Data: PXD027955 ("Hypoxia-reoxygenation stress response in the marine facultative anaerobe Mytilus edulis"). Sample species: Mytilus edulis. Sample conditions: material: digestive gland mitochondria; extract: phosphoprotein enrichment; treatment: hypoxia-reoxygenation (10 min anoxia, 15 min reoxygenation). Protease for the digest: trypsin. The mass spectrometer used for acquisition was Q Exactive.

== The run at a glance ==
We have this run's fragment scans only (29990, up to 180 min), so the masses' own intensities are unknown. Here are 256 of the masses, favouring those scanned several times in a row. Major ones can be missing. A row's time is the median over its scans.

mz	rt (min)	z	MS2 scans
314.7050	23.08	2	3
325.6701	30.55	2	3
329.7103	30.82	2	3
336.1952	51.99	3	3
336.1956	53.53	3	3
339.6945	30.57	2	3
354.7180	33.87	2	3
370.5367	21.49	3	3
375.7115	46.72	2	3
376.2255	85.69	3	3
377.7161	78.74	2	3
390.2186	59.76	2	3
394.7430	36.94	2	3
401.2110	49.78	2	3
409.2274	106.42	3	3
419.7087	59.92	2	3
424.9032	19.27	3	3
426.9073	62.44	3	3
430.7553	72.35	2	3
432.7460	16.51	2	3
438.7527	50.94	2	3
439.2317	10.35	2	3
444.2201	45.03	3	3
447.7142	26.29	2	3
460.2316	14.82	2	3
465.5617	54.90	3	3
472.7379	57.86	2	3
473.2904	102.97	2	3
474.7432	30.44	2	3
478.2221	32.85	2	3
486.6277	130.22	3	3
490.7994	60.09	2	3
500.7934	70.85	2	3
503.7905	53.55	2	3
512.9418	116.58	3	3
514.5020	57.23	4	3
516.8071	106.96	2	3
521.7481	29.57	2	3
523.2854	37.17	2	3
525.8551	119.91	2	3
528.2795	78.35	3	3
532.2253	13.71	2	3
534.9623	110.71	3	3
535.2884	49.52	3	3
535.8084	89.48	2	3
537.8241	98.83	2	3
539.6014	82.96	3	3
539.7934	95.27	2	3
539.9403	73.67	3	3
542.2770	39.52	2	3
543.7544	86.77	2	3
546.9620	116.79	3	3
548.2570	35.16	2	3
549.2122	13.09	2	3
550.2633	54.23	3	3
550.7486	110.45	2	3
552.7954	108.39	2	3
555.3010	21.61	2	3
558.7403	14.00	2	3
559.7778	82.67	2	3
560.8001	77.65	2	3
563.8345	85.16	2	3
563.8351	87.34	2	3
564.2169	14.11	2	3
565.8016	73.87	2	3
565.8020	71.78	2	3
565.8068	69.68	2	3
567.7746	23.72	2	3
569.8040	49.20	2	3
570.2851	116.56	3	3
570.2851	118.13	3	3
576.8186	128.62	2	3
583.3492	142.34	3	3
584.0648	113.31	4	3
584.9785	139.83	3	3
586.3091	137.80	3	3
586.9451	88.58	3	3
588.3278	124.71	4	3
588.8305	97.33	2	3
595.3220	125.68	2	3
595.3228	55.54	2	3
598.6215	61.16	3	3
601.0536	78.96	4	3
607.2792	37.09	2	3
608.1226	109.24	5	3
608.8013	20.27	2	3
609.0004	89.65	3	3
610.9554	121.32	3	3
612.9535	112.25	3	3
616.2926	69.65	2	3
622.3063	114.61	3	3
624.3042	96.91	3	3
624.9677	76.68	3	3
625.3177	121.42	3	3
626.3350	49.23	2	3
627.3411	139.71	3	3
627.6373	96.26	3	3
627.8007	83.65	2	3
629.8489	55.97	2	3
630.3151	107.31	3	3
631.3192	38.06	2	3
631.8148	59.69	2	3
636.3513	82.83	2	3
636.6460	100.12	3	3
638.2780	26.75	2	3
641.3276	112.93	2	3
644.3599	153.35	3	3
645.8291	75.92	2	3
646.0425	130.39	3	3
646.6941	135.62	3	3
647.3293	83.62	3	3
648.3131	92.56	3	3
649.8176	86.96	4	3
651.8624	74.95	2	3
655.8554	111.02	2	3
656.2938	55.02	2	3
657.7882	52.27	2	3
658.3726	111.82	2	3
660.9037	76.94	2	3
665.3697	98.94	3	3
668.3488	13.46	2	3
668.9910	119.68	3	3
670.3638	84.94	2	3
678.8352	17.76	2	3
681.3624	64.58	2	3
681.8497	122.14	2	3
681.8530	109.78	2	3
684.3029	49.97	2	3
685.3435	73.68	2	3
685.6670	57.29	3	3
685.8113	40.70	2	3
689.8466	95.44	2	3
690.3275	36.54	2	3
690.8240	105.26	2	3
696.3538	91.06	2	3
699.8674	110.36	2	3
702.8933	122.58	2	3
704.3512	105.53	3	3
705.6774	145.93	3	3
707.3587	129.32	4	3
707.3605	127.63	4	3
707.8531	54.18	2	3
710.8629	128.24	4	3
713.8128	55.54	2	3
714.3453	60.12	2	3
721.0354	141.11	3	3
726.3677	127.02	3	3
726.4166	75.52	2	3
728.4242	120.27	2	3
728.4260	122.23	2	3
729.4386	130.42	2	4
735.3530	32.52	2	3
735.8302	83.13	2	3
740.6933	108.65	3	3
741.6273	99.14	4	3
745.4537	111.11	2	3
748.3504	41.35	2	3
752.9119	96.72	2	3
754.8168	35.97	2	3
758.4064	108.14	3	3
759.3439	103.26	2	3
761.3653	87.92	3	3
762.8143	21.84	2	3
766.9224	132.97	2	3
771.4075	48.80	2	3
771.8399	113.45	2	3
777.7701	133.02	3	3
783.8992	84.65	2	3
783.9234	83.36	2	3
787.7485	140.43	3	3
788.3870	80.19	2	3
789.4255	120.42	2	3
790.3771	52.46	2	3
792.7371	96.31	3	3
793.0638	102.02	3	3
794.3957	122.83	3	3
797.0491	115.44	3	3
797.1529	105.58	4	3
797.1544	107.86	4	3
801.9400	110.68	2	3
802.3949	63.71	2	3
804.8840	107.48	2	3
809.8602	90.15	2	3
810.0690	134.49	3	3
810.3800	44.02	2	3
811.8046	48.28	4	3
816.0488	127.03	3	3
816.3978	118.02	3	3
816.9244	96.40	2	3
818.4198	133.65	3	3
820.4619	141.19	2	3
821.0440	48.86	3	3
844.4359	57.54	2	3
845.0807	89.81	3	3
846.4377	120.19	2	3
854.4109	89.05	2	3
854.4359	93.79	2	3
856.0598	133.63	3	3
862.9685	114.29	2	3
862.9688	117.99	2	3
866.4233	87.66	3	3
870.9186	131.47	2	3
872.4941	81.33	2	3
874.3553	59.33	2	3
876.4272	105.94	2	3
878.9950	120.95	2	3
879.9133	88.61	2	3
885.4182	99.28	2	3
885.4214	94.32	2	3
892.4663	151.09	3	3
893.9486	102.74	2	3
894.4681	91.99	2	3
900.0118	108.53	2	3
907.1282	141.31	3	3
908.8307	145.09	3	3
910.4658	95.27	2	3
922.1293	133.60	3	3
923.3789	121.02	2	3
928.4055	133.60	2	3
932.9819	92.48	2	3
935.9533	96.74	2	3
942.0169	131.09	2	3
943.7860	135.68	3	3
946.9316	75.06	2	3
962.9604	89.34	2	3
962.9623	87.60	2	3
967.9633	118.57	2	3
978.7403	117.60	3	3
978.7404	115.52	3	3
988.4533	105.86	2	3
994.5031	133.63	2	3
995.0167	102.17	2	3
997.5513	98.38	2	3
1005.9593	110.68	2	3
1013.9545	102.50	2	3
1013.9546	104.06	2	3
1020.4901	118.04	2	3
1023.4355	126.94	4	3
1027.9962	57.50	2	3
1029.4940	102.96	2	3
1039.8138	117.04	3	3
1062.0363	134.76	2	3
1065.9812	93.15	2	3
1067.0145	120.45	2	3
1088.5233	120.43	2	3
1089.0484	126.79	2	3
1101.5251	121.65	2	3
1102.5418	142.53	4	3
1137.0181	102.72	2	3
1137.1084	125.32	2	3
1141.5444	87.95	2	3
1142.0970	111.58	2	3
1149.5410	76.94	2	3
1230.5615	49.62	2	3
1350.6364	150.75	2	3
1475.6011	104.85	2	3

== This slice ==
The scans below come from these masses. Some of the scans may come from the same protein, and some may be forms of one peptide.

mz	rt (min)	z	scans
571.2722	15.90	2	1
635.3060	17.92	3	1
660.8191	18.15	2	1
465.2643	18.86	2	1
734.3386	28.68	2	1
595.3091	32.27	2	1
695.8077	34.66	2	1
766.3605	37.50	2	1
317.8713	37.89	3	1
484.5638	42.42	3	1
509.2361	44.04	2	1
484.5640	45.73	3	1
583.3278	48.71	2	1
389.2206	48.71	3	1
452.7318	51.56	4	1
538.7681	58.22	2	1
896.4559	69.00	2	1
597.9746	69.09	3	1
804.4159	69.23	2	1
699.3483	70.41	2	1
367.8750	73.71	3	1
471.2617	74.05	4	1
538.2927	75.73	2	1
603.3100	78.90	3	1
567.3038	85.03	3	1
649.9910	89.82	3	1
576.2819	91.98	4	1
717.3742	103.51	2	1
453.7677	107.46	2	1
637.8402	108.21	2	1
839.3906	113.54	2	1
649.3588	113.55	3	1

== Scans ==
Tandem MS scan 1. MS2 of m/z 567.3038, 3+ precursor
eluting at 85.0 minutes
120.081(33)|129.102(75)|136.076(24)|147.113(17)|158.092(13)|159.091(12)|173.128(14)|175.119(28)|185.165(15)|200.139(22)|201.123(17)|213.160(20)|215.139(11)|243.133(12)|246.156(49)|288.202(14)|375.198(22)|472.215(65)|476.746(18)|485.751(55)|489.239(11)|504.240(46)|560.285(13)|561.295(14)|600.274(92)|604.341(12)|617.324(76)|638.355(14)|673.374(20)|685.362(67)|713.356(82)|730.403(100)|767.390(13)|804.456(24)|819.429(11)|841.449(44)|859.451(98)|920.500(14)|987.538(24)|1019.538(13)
Peptide call: AREDQLKELLEEAR (99%)
Source protein: ATPeV1E (MEDL_6893, A0A8S3Q8I9)
Peak identities:
730.403  y6
859.451  y7
600.274  b5
713.356  b6
617.324  y5
685.362  a6
472.215  b4
485.751  b8^2
246.156  y2
504.240  y4
841.449  b7
175.119  y1
987.538  y8
375.198  y3
476.746  b8-H2O^2
561.295  parent-H2O^3
158.092  y1-NH3
243.133  int EL
215.139  int EL-CO

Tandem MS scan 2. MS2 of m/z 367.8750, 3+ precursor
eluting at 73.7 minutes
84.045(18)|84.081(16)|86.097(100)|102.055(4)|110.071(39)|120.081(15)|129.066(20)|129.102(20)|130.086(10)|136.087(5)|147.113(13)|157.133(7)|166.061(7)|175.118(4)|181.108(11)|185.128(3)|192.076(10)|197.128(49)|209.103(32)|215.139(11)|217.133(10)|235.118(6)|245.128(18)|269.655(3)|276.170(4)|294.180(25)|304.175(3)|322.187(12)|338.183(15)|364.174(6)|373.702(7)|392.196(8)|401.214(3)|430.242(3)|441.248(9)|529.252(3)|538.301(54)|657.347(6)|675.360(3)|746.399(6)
Peptide call: EIIAHPFFK (99%)
Source protein: non-specific serine/threonine protein kinase (MEDL_25752, A0A8S3S4F5)
Peak identities:
86.097  imm L/I
538.301  y4
110.071  imm H
209.103  int AH
294.180  y2
129.102  y1-H2O
84.045  imm E-H2O
245.128  int PF
84.081  imm K-NH3
338.183  y5^2
120.081  imm F
147.113  y1
322.187  int IAH
181.108  int AH-CO
215.139  a2
217.133  int PF-CO
130.086  y1-NH3
441.248  y3
392.196  int PFF
373.702  y6^2
157.133  int IA-CO
235.118  int HP
746.399  y6
102.055  a1
276.170  y2-H2O
430.242  y7^2
185.128  int IA
675.360  y5
529.252  int HPFF
269.655  y4^2

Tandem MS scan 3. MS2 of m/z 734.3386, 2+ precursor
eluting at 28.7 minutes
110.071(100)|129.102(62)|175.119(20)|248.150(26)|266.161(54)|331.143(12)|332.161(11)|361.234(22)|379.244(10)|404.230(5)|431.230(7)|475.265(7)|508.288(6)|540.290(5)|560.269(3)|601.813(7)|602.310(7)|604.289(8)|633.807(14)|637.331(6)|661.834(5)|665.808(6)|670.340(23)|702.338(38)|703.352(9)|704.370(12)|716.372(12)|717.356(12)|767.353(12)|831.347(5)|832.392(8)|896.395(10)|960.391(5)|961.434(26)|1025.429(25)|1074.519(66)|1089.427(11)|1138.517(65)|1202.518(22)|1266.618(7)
Peptide call: HKLEEYAQM[+15.9949]M[+15.9949]R (99%)
Source protein: UspA domain-containing protein (MEDL_14608, A0A8S3QYF4)
Peak identities:
110.071  imm H
1138.517  y9-CH4SO
266.161  b2
702.338  parent-CH4SO^2
248.150  b2-H2O
1025.429  y8-CH4SO
1202.518  y9
361.234  b3-H2O
175.119  y1
633.807  y10-CH4SO^2
767.353  y6-CH4SO
1089.427  y8
379.244  b3
896.395  y7-CH4SO
604.289  y5-CH4SO
1266.618  y10-CH4SO
508.288  b4
637.331  b5
665.808  y10^2
831.347  y6
960.391  y7

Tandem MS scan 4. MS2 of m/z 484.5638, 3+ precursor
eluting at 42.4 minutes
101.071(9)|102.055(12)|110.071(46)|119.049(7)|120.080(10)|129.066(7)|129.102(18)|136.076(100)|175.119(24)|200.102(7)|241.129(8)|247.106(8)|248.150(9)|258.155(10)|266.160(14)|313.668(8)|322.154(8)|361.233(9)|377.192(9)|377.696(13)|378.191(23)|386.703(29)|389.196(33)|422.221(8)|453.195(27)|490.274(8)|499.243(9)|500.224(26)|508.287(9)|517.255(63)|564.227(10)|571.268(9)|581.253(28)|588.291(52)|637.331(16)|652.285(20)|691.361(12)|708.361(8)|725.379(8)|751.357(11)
Relative to scan 3, the neutral mass is about 15.99 Da lighter. Recurring here: that scan's b2, b4, b5 and y1.
Peptide call: HKLEEYAQMM[+15.9949]R (90%) or HKLEEYAQM[+15.9949]MR (5%)
The fragments leave the site open.
Source protein: UspA domain-containing protein (MEDL_14608, A0A8S3QYF4)
Peak identities, assuming the first:
136.076  imm Y
517.255  y4-CH4SO
588.291  y5-CH4SO
110.071  imm H
389.196  y3-CH4SO
581.253  y4
453.195  y3
175.119  y1
652.285  y5
637.331  b5
266.160  b2
102.055  imm E
751.357  y6-CH4SO
258.155  y2-CH4SO
564.227  y4-NH3
508.287  b4
248.150  b2-H2O
101.071  imm Q
361.233  b3-H2O
322.154  y2
490.274  b4-H2O
200.102  int AQ

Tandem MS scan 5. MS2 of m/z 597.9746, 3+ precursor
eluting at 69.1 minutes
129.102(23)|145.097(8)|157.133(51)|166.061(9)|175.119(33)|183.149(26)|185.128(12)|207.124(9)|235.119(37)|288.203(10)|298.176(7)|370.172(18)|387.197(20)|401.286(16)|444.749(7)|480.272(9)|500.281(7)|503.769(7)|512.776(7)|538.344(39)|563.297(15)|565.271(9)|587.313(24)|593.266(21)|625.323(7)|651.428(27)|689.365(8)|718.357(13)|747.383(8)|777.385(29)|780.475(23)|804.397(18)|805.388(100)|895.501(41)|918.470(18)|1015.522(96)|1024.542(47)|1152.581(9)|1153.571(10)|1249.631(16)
Peptide call: ALDDKPHPISMSLPDR (99%)
Source protein: DUOX (MEDL_49122, A0A8S3TSJ0)
Peak identities:
805.388  y7
1015.522  y9
157.133  a2
235.119  int PH
175.119  y1
777.385  b7
587.313  y5
387.197  y3
918.470  y8
804.397  y14^2
370.172  y3-NH3
1249.631  y11
718.357  y6
185.128  b2
1152.581  y10
207.124  int PH-CO
689.365  y12^2
500.281  y4
625.323  y11^2
298.176  int PIS

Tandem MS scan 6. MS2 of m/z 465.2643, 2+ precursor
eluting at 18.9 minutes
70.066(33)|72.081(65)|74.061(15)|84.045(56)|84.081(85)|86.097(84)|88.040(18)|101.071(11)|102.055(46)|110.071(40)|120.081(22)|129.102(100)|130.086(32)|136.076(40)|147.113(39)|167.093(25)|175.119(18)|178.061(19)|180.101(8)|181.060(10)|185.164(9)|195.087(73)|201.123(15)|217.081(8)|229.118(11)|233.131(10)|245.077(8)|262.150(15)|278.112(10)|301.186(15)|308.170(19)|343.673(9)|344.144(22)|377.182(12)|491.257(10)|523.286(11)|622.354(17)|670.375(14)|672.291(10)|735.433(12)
Peptide call: GHIVYNVK (99%)
Source protein: GULP1 (MEDL_40030, A0A8S3T6E8)
Peak identities:
129.102  y1-H2O
84.081  imm K-NH3
86.097  imm L/I
195.087  b2
72.081  imm V
110.071  imm H
136.076  imm Y
147.113  y1
130.086  y1-NH3
167.093  a2
308.170  b3
622.354  y5
262.150  y4^2
735.433  y6
377.182  int VYN
523.286  y4
278.112  int YN

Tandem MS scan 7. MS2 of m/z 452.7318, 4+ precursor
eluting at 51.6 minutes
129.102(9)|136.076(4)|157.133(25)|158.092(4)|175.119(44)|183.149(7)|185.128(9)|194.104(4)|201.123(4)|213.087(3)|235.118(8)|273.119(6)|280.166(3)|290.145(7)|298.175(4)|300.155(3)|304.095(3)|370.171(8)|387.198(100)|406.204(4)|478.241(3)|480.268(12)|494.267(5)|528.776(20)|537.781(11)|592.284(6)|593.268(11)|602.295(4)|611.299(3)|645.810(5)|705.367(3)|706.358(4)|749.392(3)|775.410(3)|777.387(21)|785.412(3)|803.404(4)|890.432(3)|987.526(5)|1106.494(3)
Compared with scan 5, the neutral mass is about 16.00 Da heavier. Recurring here: scan 5's b2, b7, y1 and y3.
Peptide call: ALDDKPHPISM[+15.9949]SLPDR (99%)
Source protein: DUOX (MEDL_49122, A0A8S3TSJ0)
Peak identities:
387.198  y3
175.119  y1
157.133  a2
777.387  b7
528.776  b10-H2O^2
537.781  b10^2
185.128  b2
235.118  int PH
370.171  y3-NH3
290.145  y2
273.119  y2-NH3
494.267  b9^2
987.526  b9
645.810  b12-H2O^2
201.123  int IS
158.092  y1-NH3
602.295  b11-H2O^2
194.104  y3^2
298.175  int PIS
300.155  b3
749.392  a7
280.166  int PIS-H2O
213.087  int PD
478.241  int DKPH
611.299  b11^2

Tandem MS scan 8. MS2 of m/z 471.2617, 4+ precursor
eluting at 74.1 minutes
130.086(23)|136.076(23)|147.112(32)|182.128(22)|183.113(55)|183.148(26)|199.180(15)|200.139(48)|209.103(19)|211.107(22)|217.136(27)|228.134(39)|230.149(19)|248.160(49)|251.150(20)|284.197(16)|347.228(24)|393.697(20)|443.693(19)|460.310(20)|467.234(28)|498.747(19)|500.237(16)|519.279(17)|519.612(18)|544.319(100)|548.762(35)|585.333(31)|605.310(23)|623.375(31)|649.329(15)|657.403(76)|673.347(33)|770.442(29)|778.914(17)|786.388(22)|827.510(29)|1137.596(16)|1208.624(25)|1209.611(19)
Peptide call: VQVPLHATEHFYIVTK (99%)
Source protein: PDPR (MEDL_41293, A0A8S3T426)
Peak identities:
248.160  y2
200.139  a2
228.134  b2
673.347  y11^2
147.112  y1
623.375  y5
770.442  y6
1208.624  y10
347.228  y3
130.086  y1-NH3
136.076  imm Y
211.107  b2-NH3
460.310  y4
230.149  y2-H2O
519.612  y13^3 M+1
519.279  y13^3
1137.596  y9
649.329  int PLHATE

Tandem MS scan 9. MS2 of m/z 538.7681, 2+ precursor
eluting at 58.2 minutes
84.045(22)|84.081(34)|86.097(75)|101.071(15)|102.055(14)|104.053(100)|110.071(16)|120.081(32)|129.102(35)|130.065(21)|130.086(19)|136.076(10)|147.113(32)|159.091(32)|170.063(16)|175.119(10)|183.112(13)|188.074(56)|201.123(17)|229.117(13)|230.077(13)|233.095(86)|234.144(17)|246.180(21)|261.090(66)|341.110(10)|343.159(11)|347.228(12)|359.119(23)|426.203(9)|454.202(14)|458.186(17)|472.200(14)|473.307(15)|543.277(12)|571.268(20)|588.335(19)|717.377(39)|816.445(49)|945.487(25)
Peptide call: MEVEDNIVK (99%)
Source protein: Tetraspanin (MEDL_65061, A0A8S3V7D8)
Peak identities:
104.053  imm M
233.095  a2
86.097  imm L/I
261.090  b2
816.445  y7
717.377  y6
129.102  y1-H2O
84.081  imm K-NH3
147.113  y1
945.487  y8
359.119  int EDN
84.045  imm E-H2O
246.180  y2
130.086  y1-NH3
588.335  y5
458.186  int VEDN
201.123  int EV-CO
473.307  y4
472.200  int EDNI
102.055  imm E
229.117  int EV
230.077  int DN
343.159  int DNI
341.110  int EDN-H2O

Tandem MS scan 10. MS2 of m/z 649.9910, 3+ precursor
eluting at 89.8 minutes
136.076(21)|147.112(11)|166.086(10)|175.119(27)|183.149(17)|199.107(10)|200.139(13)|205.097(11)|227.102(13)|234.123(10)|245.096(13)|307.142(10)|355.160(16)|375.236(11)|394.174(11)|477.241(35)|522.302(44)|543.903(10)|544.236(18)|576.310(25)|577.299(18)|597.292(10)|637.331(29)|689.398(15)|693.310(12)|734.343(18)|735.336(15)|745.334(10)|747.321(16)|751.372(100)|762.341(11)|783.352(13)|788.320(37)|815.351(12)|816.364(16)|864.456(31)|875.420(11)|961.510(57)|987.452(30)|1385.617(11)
Peptide call: AKPEQGFNDPLNDFTVR (99%)
Source protein: non-specific serine/threonine protein kinase (MEDL_25752, A0A8S3S4F5)
Peak identities:
751.372  y6
961.510  y8
522.302  y4
864.456  y7
987.452  b9
637.331  y5
175.119  y1
734.343  y6-NH3
355.160  int PEQ
227.102  int PE
200.139  b2
375.236  y3
205.097  int GF
199.107  int PE-CO

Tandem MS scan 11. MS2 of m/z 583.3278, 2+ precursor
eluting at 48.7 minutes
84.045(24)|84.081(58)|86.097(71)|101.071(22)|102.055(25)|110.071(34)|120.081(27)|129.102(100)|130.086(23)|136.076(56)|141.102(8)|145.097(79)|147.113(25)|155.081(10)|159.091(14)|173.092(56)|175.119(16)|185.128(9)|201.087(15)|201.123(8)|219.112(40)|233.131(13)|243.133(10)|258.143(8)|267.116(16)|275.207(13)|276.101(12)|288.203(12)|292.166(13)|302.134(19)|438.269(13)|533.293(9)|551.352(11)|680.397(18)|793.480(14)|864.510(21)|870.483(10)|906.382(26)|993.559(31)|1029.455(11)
Peptide call: TAEALELYKK (99%)
Source protein: VPS4 (MEDL_13648, A0A8S3QQH7)
Peak identities:
129.102  y1-H2O
145.097  a2
86.097  imm L/I
84.081  imm K-NH3
173.092  b2
136.076  imm Y
993.559  y8
102.055  imm E
147.113  y1
84.045  imm E-H2O
130.086  y1-NH3
864.510  y7
302.134  b3
680.397  y5
201.087  int AE
793.480  y6
292.166  int YK
438.269  y3
275.207  y2
551.352  y4
155.081  b2-H2O
243.133  int LE
185.128  int AL

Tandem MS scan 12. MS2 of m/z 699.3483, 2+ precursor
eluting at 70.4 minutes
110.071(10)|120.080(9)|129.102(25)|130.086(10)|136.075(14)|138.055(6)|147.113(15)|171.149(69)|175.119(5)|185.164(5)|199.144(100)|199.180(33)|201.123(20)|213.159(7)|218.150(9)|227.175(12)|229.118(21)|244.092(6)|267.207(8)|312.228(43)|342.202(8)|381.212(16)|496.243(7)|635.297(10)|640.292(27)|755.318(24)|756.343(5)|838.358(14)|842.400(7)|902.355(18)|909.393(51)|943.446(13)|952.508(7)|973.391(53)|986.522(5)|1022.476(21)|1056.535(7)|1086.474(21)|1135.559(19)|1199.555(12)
Peptide call: VVLIAM[+15.9949]DGSDYAK (90%)
Source protein: UspA domain-containing protein (MEDL_14608, A0A8S3QYF4)
Peak identities:
199.144  b2
171.149  a2
973.391  y9
909.393  y9-CH4SO
312.228  b3
199.180  int LI-CO
640.292  y6
129.102  y1-H2O
755.318  y7
1086.474  y10
1022.476  y10-CH4SO
201.123  y2-NH3
1135.559  y11-CH4SO
902.355  y8
381.212  y3
147.113  y1
136.075  imm Y
838.358  y8-CH4SO
1199.555  y11
227.175  int LI
130.086  y1-NH3
218.150  y2
213.159  int VL
496.243  y4
185.164  int VL-CO
Another precursor seems to contribute: DLLLTGHEDGTVK/2 at m/z 699.37, with b2 229.118, b3 342.202, y8 842.400, y9 943.446, y10 1056.535

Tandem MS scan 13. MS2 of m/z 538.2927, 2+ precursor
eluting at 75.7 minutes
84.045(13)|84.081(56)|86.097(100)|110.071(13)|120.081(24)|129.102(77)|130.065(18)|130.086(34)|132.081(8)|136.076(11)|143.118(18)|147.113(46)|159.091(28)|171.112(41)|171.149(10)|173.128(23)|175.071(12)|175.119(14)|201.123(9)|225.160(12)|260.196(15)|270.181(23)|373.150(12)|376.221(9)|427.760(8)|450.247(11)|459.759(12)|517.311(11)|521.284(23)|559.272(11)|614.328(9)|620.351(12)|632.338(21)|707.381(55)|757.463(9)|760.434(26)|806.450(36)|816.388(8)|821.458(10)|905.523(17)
Peptide call: DSLKDWALK (99%)
Source protein: Tetraspanin (MEDL_65061, A0A8S3V7D8)
Peak identities:
86.097  imm L/I
129.102  y1-H2O
84.081  imm K-NH3
147.113  y1
130.086  y1-NH3
159.091  imm W
760.434  y6
632.338  y5
260.196  y2
373.150  int DWA
175.071  a2
559.272  b5
517.311  y4
614.328  y5-H2O
816.388  b7

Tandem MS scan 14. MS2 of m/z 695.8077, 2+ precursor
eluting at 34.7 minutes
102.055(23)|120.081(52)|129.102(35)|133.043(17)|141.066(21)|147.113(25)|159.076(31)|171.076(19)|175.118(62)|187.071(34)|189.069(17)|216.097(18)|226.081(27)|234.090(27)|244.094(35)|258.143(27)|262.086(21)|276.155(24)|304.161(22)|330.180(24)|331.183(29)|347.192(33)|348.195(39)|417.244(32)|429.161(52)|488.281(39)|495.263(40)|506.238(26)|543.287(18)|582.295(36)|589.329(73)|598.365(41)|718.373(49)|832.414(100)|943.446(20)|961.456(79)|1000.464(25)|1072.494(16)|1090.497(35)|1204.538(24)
Peptide call: GENEENETALER (99%)
Source protein: NRT (MEDL_68682, A0A8S3VPR2)
Peak identities:
832.414  y7
961.456  y8
589.329  y5
175.118  y1
718.373  y6
488.281  y4
1090.497  y9
244.094  int EN
187.071  b2
417.244  y3
159.076  a2
226.081  int EN-H2O
1204.538  y10
102.055  imm E
304.161  y2
943.446  y8-H2O
216.097  int EN-CO
1072.494  y9-H2O

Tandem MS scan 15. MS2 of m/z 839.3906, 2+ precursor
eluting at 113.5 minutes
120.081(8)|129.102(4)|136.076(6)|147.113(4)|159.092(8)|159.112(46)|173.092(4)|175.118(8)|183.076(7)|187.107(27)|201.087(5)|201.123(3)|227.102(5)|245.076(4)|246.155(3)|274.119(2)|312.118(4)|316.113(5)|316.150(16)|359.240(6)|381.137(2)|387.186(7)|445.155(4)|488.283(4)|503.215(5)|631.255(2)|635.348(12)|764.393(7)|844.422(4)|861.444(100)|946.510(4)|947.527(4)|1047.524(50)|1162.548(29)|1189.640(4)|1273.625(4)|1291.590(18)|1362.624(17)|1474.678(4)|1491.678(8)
Peptide call: SVEAQ[+0.9840]DWPEFELAR (99%)
Source protein: 3'(2'),5'-bisphosphate nucleotidase 1 (MEDL_40143, A0A8S3TD23)
Peak identities:
861.444  y7
1047.524  y8
159.112  a2
1162.548  y9
187.107  b2
1291.590  y10
1362.624  y11
316.150  b3
635.348  y5
1491.678  y12
175.118  y1
159.092  imm W
120.081  imm F
183.076  int EA-H2O
387.186  b4
764.393  y6
359.240  y3
201.087  int EA
316.113  int AQ[+0.9840]D
227.102  int PE
503.215  int PEFE
173.092  int EA-CO
488.283  y4
245.076  int Q[+0.9840]D
445.155  int EAQ[+0.9840]D
844.422  y7-NH3
246.155  y2
631.255  b6

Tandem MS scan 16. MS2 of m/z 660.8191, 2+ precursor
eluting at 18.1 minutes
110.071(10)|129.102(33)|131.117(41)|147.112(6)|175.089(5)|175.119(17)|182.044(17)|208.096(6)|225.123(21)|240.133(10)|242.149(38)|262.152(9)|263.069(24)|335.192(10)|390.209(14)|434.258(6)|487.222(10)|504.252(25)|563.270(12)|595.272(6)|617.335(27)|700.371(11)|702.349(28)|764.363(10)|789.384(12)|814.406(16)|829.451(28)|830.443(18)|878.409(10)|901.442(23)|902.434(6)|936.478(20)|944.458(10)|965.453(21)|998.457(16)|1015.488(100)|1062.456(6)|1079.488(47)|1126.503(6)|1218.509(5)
Peptide call: IQNSNM[+15.9949]LNQSR (99%)
Source protein: ATPeV1E (MEDL_6893, A0A8S3Q8I9)
Peak identities:
1015.488  y9-CH4SO
1079.488  y9
242.149  b2
617.335  y5
504.252  y4
901.442  y8-CH4SO
965.453  y8
225.123  b2-NH3
175.119  y1
390.209  y3
700.371  y6-CH4SO
878.409  y7
487.222  y4-NH3
764.363  y6
262.152  y2
595.272  y10-H2O^2
1062.456  y9-NH3

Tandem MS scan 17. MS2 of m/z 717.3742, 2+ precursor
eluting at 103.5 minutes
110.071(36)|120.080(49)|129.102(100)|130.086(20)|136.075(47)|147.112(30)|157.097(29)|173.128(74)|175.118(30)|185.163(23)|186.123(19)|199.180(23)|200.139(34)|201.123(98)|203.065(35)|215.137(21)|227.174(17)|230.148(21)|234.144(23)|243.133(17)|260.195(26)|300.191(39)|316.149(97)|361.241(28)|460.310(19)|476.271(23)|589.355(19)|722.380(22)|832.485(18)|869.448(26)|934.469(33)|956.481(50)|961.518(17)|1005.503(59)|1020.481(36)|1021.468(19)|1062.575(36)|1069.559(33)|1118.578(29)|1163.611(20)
Peptide call: SDLLADETLDTKL (99%)
Source protein: 3'(2'),5'-bisphosphate nucleotidase 1 (MEDL_40143, A0A8S3TD23)
Peak identities:
316.149  b3
1005.503  y9
203.065  b2
934.469  y8
1118.578  y10
361.241  y3
260.195  y2
476.271  y4
589.355  y5

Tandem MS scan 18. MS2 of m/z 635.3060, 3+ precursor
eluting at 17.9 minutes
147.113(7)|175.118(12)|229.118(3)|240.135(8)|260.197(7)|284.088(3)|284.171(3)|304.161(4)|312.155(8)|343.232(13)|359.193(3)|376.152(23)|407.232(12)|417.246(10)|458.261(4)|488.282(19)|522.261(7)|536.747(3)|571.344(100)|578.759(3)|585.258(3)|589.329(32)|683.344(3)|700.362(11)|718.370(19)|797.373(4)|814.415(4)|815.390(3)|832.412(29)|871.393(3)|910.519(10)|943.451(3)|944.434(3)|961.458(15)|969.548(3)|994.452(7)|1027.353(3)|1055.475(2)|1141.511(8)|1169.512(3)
Against scan 14, this peptide measures about 513.30 Da heavier. Recurring here: scan 14's y1, y2, y3, y4, y5, y6, y7 and y8. Shifted by that mass: scan 14's b2 to 700.362 (b6 here).
Peptide call: KQEKGENEENETALER (99%)
Source protein: NRT (MEDL_68682, A0A8S3VPR2)
Peak identities:
589.329  y5
832.412  y7
718.370  y6
488.282  y4
961.458  y8
175.118  y1
700.362  b6
417.246  y3
240.135  b2-NH3
797.373  b7-NH3
304.161  y2
943.451  b8
944.434  y8-NH3
1169.512  b10-NH3
815.390  y7-NH3
585.258  b10-NH3^2
536.747  b9^2

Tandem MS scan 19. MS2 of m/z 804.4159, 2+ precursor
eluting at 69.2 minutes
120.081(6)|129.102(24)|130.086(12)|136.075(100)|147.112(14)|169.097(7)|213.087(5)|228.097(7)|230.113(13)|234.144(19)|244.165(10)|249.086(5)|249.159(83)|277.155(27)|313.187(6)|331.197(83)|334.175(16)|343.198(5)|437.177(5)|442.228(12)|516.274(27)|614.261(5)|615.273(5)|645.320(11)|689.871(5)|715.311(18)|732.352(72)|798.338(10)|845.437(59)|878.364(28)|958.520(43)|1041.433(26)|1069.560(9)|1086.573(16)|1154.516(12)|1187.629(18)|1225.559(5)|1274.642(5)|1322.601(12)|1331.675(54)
Peptide call: YLGSTQLISEGQPSK (99%)
Source protein: Amyloid-beta A4 protein-binding family A member 1,Amyloid-beta A4 protein-binding family A member 3,Protein lin-10,Amyloid-beta A4 protein-binding family A member 2 (MEDL_37199, A0A8S3SZ58)
Peak identities:
136.075  imm Y
331.197  y3
249.159  a2
732.352  y7
845.437  y8
1331.675  y13
958.520  y9
277.155  b2
516.274  y5
129.102  y1-H2O
234.144  y2
1187.629  y11
1086.573  y10
334.175  b3
147.112  y1
230.113  int TQ
130.086  y1-NH3
442.228  y4-NH3
645.320  y6
1069.560  y10-NH3
313.187  y3-H2O
343.198  int TQL
1274.642  y12

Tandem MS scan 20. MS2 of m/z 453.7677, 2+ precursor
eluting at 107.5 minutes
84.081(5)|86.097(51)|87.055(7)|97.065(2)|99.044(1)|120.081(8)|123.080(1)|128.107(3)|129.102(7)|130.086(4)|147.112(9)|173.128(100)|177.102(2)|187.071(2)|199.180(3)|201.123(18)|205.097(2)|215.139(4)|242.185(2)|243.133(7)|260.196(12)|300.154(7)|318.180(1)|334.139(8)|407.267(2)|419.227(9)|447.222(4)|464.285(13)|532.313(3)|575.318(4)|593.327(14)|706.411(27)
Peptide call: SLLEGFLK (98%)
Source protein: non-specific serine/threonine protein kinase (MEDL_25752, A0A8S3S4F5)
Peak identities:
173.128  a2
86.097  imm L/I
706.411  y6
201.123  b2
593.327  y5
464.285  y4
260.196  y2
147.112  y1
334.139  int EGF
120.081  imm F
129.102  y1-H2O
243.133  int LE
300.154  int LEG
84.081  imm K-NH3
447.222  int LEGF
215.139  int LE-CO
575.318  y5-H2O
130.086  y1-NH3
242.185  y2-H2O
205.097  int GF
187.071  int EG
407.267  y3
177.102  int GF-CO
318.180  int GFL

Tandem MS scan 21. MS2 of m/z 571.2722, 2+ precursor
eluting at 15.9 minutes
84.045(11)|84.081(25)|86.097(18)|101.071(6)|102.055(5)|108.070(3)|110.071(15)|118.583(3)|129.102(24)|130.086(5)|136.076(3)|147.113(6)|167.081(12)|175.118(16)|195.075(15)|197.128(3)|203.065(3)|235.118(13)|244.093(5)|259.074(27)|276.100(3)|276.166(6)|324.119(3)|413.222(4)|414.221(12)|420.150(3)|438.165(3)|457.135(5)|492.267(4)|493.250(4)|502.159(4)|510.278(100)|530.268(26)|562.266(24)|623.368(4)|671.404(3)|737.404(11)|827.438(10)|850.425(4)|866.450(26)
Peptide call: QM[+15.9949]ENIPHTR (99%)
Source protein: Uncharacterized protein (MEDL_59737, A0A8S3UZH9)
Peak identities:
510.278  y4
259.074  b2-NH3
866.450  y7
562.266  parent-H2O^2
86.097  imm L/I
175.118  y1
110.071  imm H
235.118  int PH
737.404  y6
84.045  imm E-H2O
276.166  y2
101.071  a1
102.055  imm E
244.093  int EN
623.368  y5
413.222  y3
493.250  y4-NH3
492.267  y4-H2O
502.159  b4-NH3
276.100  b2

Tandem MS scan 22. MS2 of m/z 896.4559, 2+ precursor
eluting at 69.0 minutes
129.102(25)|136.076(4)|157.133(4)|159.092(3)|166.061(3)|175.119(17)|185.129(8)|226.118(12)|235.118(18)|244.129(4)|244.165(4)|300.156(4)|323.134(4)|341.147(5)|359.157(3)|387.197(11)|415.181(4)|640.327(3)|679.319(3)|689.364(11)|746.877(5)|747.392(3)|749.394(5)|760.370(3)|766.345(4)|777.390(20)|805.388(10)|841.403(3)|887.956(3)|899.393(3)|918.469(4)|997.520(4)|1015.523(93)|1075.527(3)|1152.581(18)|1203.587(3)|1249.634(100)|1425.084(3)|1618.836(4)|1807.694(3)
The same neutral mass as scan 5, in a different charge state and at about the same time. Shared peaks include scan 5's y1, y3, y7, y8, y9, y10, y11 and y12^2.
Peptide call: ALDDKPHPISMSLPDR (99%)
Source protein: DUOX (MEDL_49122, A0A8S3TSJ0)
Peak identities:
1249.634  y11
1015.523  y9
777.390  b7
235.118  int PH
1152.581  y10
175.119  y1
689.364  y12^2
387.197  y3
805.388  y7
185.129  b2
746.877  y13^2
749.394  a7
918.469  y8
997.520  y9-H2O
157.133  a2
244.129  int DK
300.156  b3
415.181  b4
359.157  int DDK
640.327  b6
887.956  parent-NH3^2
760.370  b7-NH3

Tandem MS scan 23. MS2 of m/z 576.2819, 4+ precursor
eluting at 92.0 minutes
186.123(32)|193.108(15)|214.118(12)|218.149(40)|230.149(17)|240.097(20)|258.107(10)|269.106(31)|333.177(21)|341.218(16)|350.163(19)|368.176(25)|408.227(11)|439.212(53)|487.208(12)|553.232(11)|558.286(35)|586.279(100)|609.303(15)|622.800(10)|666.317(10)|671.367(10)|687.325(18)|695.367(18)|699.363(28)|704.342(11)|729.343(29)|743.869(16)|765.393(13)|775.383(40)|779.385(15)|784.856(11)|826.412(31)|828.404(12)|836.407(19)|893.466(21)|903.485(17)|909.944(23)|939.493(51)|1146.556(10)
Peptide call: HMVAFIEQEANEKAEEIDAK (99%)
Source protein: ATPeV1E (MEDL_6893, A0A8S3Q8I9)
Peak identities:
586.279  b5
439.212  b4
218.149  y2
775.383  y7
558.286  a5
269.106  b2
729.343  y13-NH3^2
699.363  b6
368.176  b3
333.177  y3
240.097  int EQ-H2O
350.163  b3-H2O
687.325  y6-NH3
903.485  y8
609.303  y11^2
828.404  b7
704.342  y6
671.367  a6
258.107  int EQ
1146.556  y10

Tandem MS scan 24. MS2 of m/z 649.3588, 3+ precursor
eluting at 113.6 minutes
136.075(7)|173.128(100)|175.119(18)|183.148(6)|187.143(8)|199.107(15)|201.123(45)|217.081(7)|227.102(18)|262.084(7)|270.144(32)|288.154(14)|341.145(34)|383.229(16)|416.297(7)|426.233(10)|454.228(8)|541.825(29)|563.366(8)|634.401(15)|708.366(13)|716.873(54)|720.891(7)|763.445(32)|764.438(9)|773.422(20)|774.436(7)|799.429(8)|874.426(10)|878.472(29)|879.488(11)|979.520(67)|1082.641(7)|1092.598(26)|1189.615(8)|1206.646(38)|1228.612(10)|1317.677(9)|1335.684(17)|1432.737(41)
Peptide call: SLSILPENLTDEAFIKR (99%)
Source protein: non-specific serine/threonine protein kinase (MEDL_40619, A0A8S3TA27)
Peak identities:
173.128  a2
979.520  y8
716.873  y12^2
201.123  b2
1432.737  y12
1206.646  y10
341.145  int PEN
270.144  b3-H2O
763.445  y6
878.472  y7
1092.598  y9
773.422  y13^2
227.102  int PE
175.119  y1
1335.684  y11
383.229  b4-H2O
199.107  int PE-CO
634.401  y5
288.154  b3
708.366  y12-NH3^2
1317.677  y11-H2O
454.228  int LPEN
563.366  y4
1189.615  y10-NH3
217.081  int TD
416.297  y3

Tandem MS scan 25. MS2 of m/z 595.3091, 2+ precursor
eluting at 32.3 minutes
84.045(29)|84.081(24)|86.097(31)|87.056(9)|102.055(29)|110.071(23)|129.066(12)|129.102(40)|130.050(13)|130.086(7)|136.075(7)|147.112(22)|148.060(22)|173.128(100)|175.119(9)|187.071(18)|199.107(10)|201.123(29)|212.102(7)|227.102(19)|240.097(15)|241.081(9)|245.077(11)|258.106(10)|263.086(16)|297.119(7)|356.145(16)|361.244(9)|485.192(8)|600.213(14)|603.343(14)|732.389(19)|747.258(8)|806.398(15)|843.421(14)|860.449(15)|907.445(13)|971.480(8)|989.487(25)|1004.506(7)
Peptide call: SLEQENQTLK (99%)
Source protein: GULP1 (MEDL_40030, A0A8S3T6E8)
Peak identities:
173.128  a2
129.102  y1-H2O
86.097  imm L/I
201.123  b2
102.055  imm E
84.045  imm E-H2O
989.487  y8
84.081  imm K-NH3
147.112  y1
732.389  y6
240.097  int EQ-H2O
860.449  y7
603.343  y5
843.421  y7-NH3
258.106  int EQ
361.244  y3
87.056  imm N
971.480  y8-H2O
130.086  y1-NH3

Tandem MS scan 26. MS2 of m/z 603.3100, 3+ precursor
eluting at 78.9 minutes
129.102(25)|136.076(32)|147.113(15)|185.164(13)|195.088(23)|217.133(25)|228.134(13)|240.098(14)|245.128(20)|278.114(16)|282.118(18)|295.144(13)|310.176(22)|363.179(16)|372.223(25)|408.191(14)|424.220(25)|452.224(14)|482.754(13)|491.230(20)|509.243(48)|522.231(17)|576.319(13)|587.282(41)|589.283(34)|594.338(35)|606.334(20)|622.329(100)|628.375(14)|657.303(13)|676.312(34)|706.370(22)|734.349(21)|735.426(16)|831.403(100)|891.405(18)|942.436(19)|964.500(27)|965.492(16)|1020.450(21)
Peptide call: GHSVAGIINQPFYNYK (99%)
Source protein: 3'(2'),5'-bisphosphate nucleotidase 1 (MEDL_40143, A0A8S3TD23)
Peak identities:
622.329  b7
831.403  y6
509.243  b6
587.282  y4
594.338  a7
136.076  imm Y
217.133  int PF-CO
424.220  y3
129.102  y1-H2O
195.088  b2
310.176  y2
734.349  y5
491.230  b6-H2O
245.128  int PF
942.436  y7-NH3
282.118  b3
522.231  int PFYN
278.114  int YN
363.179  b4-H2O
147.113  y1
408.191  int PFY
452.224  b5
228.134  int IN

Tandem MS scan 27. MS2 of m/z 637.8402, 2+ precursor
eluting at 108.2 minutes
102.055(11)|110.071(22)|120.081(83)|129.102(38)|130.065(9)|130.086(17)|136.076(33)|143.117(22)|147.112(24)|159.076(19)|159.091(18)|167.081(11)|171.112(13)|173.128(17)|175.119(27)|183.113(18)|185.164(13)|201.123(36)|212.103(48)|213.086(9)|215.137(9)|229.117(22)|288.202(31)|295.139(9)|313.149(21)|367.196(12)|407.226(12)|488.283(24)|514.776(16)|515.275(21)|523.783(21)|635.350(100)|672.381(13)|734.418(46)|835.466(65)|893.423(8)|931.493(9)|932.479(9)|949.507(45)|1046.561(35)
Peptide call: IDPNTVFAEIR (99%)
Source protein: non-specific serine/threonine protein kinase (MEDL_40619, A0A8S3TA27)
Peak identities:
635.350  y5
120.081  imm F
835.466  y7
212.103  int PN
734.418  y6
949.507  y8
201.123  a2
1046.561  y9
288.202  y2
175.119  y1
488.283  y4
229.117  b2
313.149  int PNT
523.783  y9^2
515.275  y9-NH3^2
514.776  y9-H2O^2
102.055  imm E
213.086  int DP
295.139  int PNT-H2O
931.493  y8-H2O
932.479  y8-NH3

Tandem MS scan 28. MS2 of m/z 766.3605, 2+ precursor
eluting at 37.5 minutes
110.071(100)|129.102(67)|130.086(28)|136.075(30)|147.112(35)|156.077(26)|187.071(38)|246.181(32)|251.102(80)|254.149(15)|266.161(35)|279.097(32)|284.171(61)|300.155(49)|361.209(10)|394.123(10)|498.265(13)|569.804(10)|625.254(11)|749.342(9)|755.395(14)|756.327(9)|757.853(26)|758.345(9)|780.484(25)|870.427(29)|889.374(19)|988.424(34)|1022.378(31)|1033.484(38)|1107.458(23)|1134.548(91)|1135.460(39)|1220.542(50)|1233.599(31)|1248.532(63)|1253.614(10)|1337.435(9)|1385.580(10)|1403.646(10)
Peptide call: DYDENDNRIIHK (99%)
Source protein: PDPR (MEDL_41293, A0A8S3T426)
Peak identities:
110.071  imm H
251.102  a2
129.102  y1-H2O
284.171  y2
1135.460  b9
147.112  y1
266.161  y2-H2O
279.097  b2
1022.378  b8
136.075  imm Y
130.086  y1-NH3
780.484  y6
394.123  b3
1253.614  y10
569.804  y9^2

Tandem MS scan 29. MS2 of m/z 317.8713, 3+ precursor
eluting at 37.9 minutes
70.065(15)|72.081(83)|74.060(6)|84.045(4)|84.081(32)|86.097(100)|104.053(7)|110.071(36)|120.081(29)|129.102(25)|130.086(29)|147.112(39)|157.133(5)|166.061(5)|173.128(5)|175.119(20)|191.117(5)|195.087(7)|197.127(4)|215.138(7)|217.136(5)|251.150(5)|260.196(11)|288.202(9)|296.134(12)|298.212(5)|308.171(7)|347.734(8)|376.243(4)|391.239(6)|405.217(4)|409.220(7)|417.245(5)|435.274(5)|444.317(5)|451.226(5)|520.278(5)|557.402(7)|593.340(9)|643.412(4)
Peptide call: VTGHLLAIK (99%)
Source protein: non-specific serine/threonine protein kinase (MEDL_25752, A0A8S3S4F5)
Peak identities:
86.097  imm L/I
72.081  imm V
147.112  y1
110.071  imm H
84.081  imm K-NH3
130.086  y1-NH3
129.102  y1-H2O
296.134  int TGH
260.196  y2
347.734  y6^2
195.087  int GH
308.171  int GHL
557.402  y5
409.220  int TGHL
74.060  y1^2
173.128  a2
298.212  int LLA
435.274  int HLLA
444.317  y4
251.150  int HL
376.243  y7^2

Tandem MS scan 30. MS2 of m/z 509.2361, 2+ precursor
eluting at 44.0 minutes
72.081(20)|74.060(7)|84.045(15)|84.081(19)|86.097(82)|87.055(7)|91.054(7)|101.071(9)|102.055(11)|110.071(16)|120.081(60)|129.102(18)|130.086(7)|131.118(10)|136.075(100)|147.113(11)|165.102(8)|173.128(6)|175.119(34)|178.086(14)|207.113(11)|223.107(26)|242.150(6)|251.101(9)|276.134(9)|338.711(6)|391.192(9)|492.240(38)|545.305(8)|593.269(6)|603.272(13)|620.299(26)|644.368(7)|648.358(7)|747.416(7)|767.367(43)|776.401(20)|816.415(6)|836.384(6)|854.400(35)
Peptide call: YSFQTTDR (99%)
Source protein: non-specific serine/threonine protein kinase (MEDL_25752, A0A8S3S4F5)
Peak identities:
136.075  imm Y
120.081  imm F
767.367  y6
492.240  y4
854.400  y7
175.119  y1
620.299  y5
223.107  a2
84.045  imm Q-NH3
603.272  y5-NH3
251.101  b2
391.192  y3
101.071  imm Q
276.134  int FQ
74.060  imm T
836.384  y7-H2O

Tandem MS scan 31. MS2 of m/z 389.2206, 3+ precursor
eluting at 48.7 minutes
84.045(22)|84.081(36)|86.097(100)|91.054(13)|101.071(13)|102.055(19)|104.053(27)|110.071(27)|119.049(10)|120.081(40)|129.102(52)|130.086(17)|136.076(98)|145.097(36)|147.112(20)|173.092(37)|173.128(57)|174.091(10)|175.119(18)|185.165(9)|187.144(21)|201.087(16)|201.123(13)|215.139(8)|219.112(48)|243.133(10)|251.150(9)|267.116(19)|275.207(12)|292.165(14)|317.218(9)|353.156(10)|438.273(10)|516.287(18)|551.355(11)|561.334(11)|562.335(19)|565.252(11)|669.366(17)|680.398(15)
Same neutral mass as scan 11, in a different charge state and at about the same time. Shared peaks include scan 11's b2, y1, y2, y3, y4 and y5.
Peptide call: TAEALELYKK (99%)
Source protein: VPS4 (MEDL_13648, A0A8S3QQH7)
Peak identities:
86.097  imm L/I
136.076  imm Y
129.102  y1-H2O
173.092  b2
84.081  imm K-NH3
145.097  a2
84.045  imm E-H2O
147.112  y1
102.055  imm E
130.086  y1-NH3
680.398  y5
275.207  y2
551.355  y4
438.273  y3

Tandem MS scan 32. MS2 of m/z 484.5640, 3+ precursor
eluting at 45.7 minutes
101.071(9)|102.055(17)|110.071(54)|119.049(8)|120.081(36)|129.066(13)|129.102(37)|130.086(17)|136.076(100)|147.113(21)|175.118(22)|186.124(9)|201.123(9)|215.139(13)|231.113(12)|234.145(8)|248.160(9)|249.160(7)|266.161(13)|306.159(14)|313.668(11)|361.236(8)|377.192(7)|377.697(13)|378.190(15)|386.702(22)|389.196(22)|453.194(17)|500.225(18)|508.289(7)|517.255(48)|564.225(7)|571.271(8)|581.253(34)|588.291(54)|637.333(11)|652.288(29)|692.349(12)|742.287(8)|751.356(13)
Same precursor as scan 4, but 3 min later. A modification may sit on another residue here, which would move the fragments between the two sites. The peaks in common include that scan's b2, b4, b5, y1, y3, y4 and y5.
Peptide call: HKLEEYAQM[+15.9949]MR (80%) or HKLEEYAQMM[+15.9949]R (15%)
The fragments leave the site open.
Source protein: UspA domain-containing protein (MEDL_14608, A0A8S3QYF4)
Peak identities, assuming the first:
136.076  imm Y
110.071  imm H
588.291  y5-CH4SO
517.255  y4-CH4SO
581.253  y4
652.288  y5
175.118  y1
389.196  y3-CH4SO
102.055  imm E
453.194  y3
306.159  y2
751.356  y6-CH4SO
266.161  b2
637.333  b5
101.071  imm Q
361.236  b3-H2O
508.289  b4
564.225  y4-NH3

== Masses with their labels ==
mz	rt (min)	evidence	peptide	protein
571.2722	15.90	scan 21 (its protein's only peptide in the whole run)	QM[+15.9949]ENIPHTR	Uncharacterized protein (A0A8S3UZH9) (rests on one peptide)
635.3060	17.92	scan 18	KQEKGENEENETALER	NRT (A0A8S3VPR2)
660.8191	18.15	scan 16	IQNSNM[+15.9949]LNQSR	ATPeV1E (A0A8S3Q8I9)
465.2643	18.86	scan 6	GHIVYNVK	GULP1 (A0A8S3T6E8)
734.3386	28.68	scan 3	HKLEEYAQM[+15.9949]M[+15.9949]R	UspA domain-containing protein (A0A8S3QYF4)
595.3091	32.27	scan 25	SLEQENQTLK	GULP1 (A0A8S3T6E8)
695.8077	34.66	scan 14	GENEENETALER	NRT (A0A8S3VPR2)
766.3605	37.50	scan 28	DYDENDNRIIHK	PDPR (A0A8S3T426)
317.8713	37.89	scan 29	VTGHLLAIK	non-specific serine/threonine protein kinase (A0A8S3S4F5)
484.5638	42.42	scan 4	HKLEEYAQMM[+15.9949]R (site uncertain)	UspA domain-containing protein (A0A8S3QYF4)
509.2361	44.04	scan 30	YSFQTTDR	non-specific serine/threonine protein kinase (A0A8S3S4F5)
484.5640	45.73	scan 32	HKLEEYAQM[+15.9949]MR (site uncertain)	UspA domain-containing protein (A0A8S3QYF4)
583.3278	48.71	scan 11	TAEALELYKK	VPS4 (A0A8S3QQH7)
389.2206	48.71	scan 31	TAEALELYKK	VPS4 (A0A8S3QQH7)
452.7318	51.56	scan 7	ALDDKPHPISM[+15.9949]SLPDR	DUOX (A0A8S3TSJ0)
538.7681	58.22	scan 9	MEVEDNIVK	Tetraspanin (A0A8S3V7D8)
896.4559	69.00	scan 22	ALDDKPHPISMSLPDR	DUOX (A0A8S3TSJ0)
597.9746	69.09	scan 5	ALDDKPHPISMSLPDR	DUOX (A0A8S3TSJ0)
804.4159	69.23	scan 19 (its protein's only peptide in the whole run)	YLGSTQLISEGQPSK	Amyloid-beta A4 protein-binding family A member 1,Amyloid-beta A4 protein-binding family A member 3,Protein lin-10,Amyloid-beta A4 protein-binding family A member 2 (A0A8S3SZ58) (rests on one peptide)
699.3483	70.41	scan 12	VVLIAM[+15.9949]DGSDYAK	UspA domain-containing protein (A0A8S3QYF4)
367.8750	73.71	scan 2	EIIAHPFFK	non-specific serine/threonine protein kinase (A0A8S3S4F5)
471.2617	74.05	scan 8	VQVPLHATEHFYIVTK	PDPR (A0A8S3T426)
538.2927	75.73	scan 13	DSLKDWALK	Tetraspanin (A0A8S3V7D8)
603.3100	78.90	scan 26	GHSVAGIINQPFYNYK	3'(2'),5'-bisphosphate nucleotidase 1 (A0A8S3TD23)
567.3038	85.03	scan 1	AREDQLKELLEEAR	ATPeV1E (A0A8S3Q8I9)
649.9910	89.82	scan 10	AKPEQGFNDPLNDFTVR	non-specific serine/threonine protein kinase (A0A8S3S4F5)
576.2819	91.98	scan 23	HMVAFIEQEANEKAEEIDAK	ATPeV1E (A0A8S3Q8I9)
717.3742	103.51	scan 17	SDLLADETLDTKL	3'(2'),5'-bisphosphate nucleotidase 1 (A0A8S3TD23)
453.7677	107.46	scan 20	SLLEGFLK	non-specific serine/threonine protein kinase (A0A8S3S4F5)
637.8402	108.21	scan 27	IDPNTVFAEIR	non-specific serine/threonine protein kinase (A0A8S3TA27)
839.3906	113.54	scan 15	SVEAQ[+0.9840]DWPEFELAR	3'(2'),5'-bisphosphate nucleotidase 1 (A0A8S3TD23)
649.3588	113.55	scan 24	SLSILPENLTDEAFIKR	non-specific serine/threonine protein kinase (A0A8S3TA27)

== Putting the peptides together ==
- Scans 1, 16 and 23: 3 peptides of ATPeV1E (MEDL_6893, A0A8S3Q8I9). These scans cover residues 14-33, 70-80 and 86-99 of its 179 residues.
- Scans 2, 10, 20, 29 and 30: 5 peptides of non-specific serine/threonine protein kinase (MEDL_25752, A0A8S3S4F5). These scans cover residues 28-44, 142-150, 186-193, 348-355 and 371-379 of its 472 residues.
- Scans 3, 4, 12 and 32: 2 peptides of UspA domain-containing protein (MEDL_14608, A0A8S3QYF4). These scans cover residues 11-23 and 82-92 of its 179 residues.
- Scans 6 and 25: 2 peptides of GULP1 (MEDL_40030, A0A8S3T6E8). These scans cover residues 90-97 and 242-251 of its 420 residues.
- Scans 8 and 28: 2 peptides of PDPR (MEDL_41293, A0A8S3T426). These scans cover residues 177-192 and 488-499 of its 547 residues.
- Scans 9 and 13: 2 peptides of Tetraspanin (MEDL_65061, A0A8S3V7D8). These scans cover residues 114-122 and 215-223 of its 257 residues.
- Scans 14 and 18: 2 peptides of NRT (MEDL_68682, A0A8S3VPR2). These scans cover residues 499-514 of its 514 residues.
- Scans 15, 17 and 26: 3 peptides of 3'(2'),5'-bisphosphate nucleotidase 1 (MEDL_40143, A0A8S3TD23). These scans cover residues 143-158, 309-322 and 353-365 of its 365 residues.
- Scans 24 and 27: 2 peptides of non-specific serine/threonine protein kinase (MEDL_40619, A0A8S3TA27). These scans cover residues 307-334 of its 487 residues.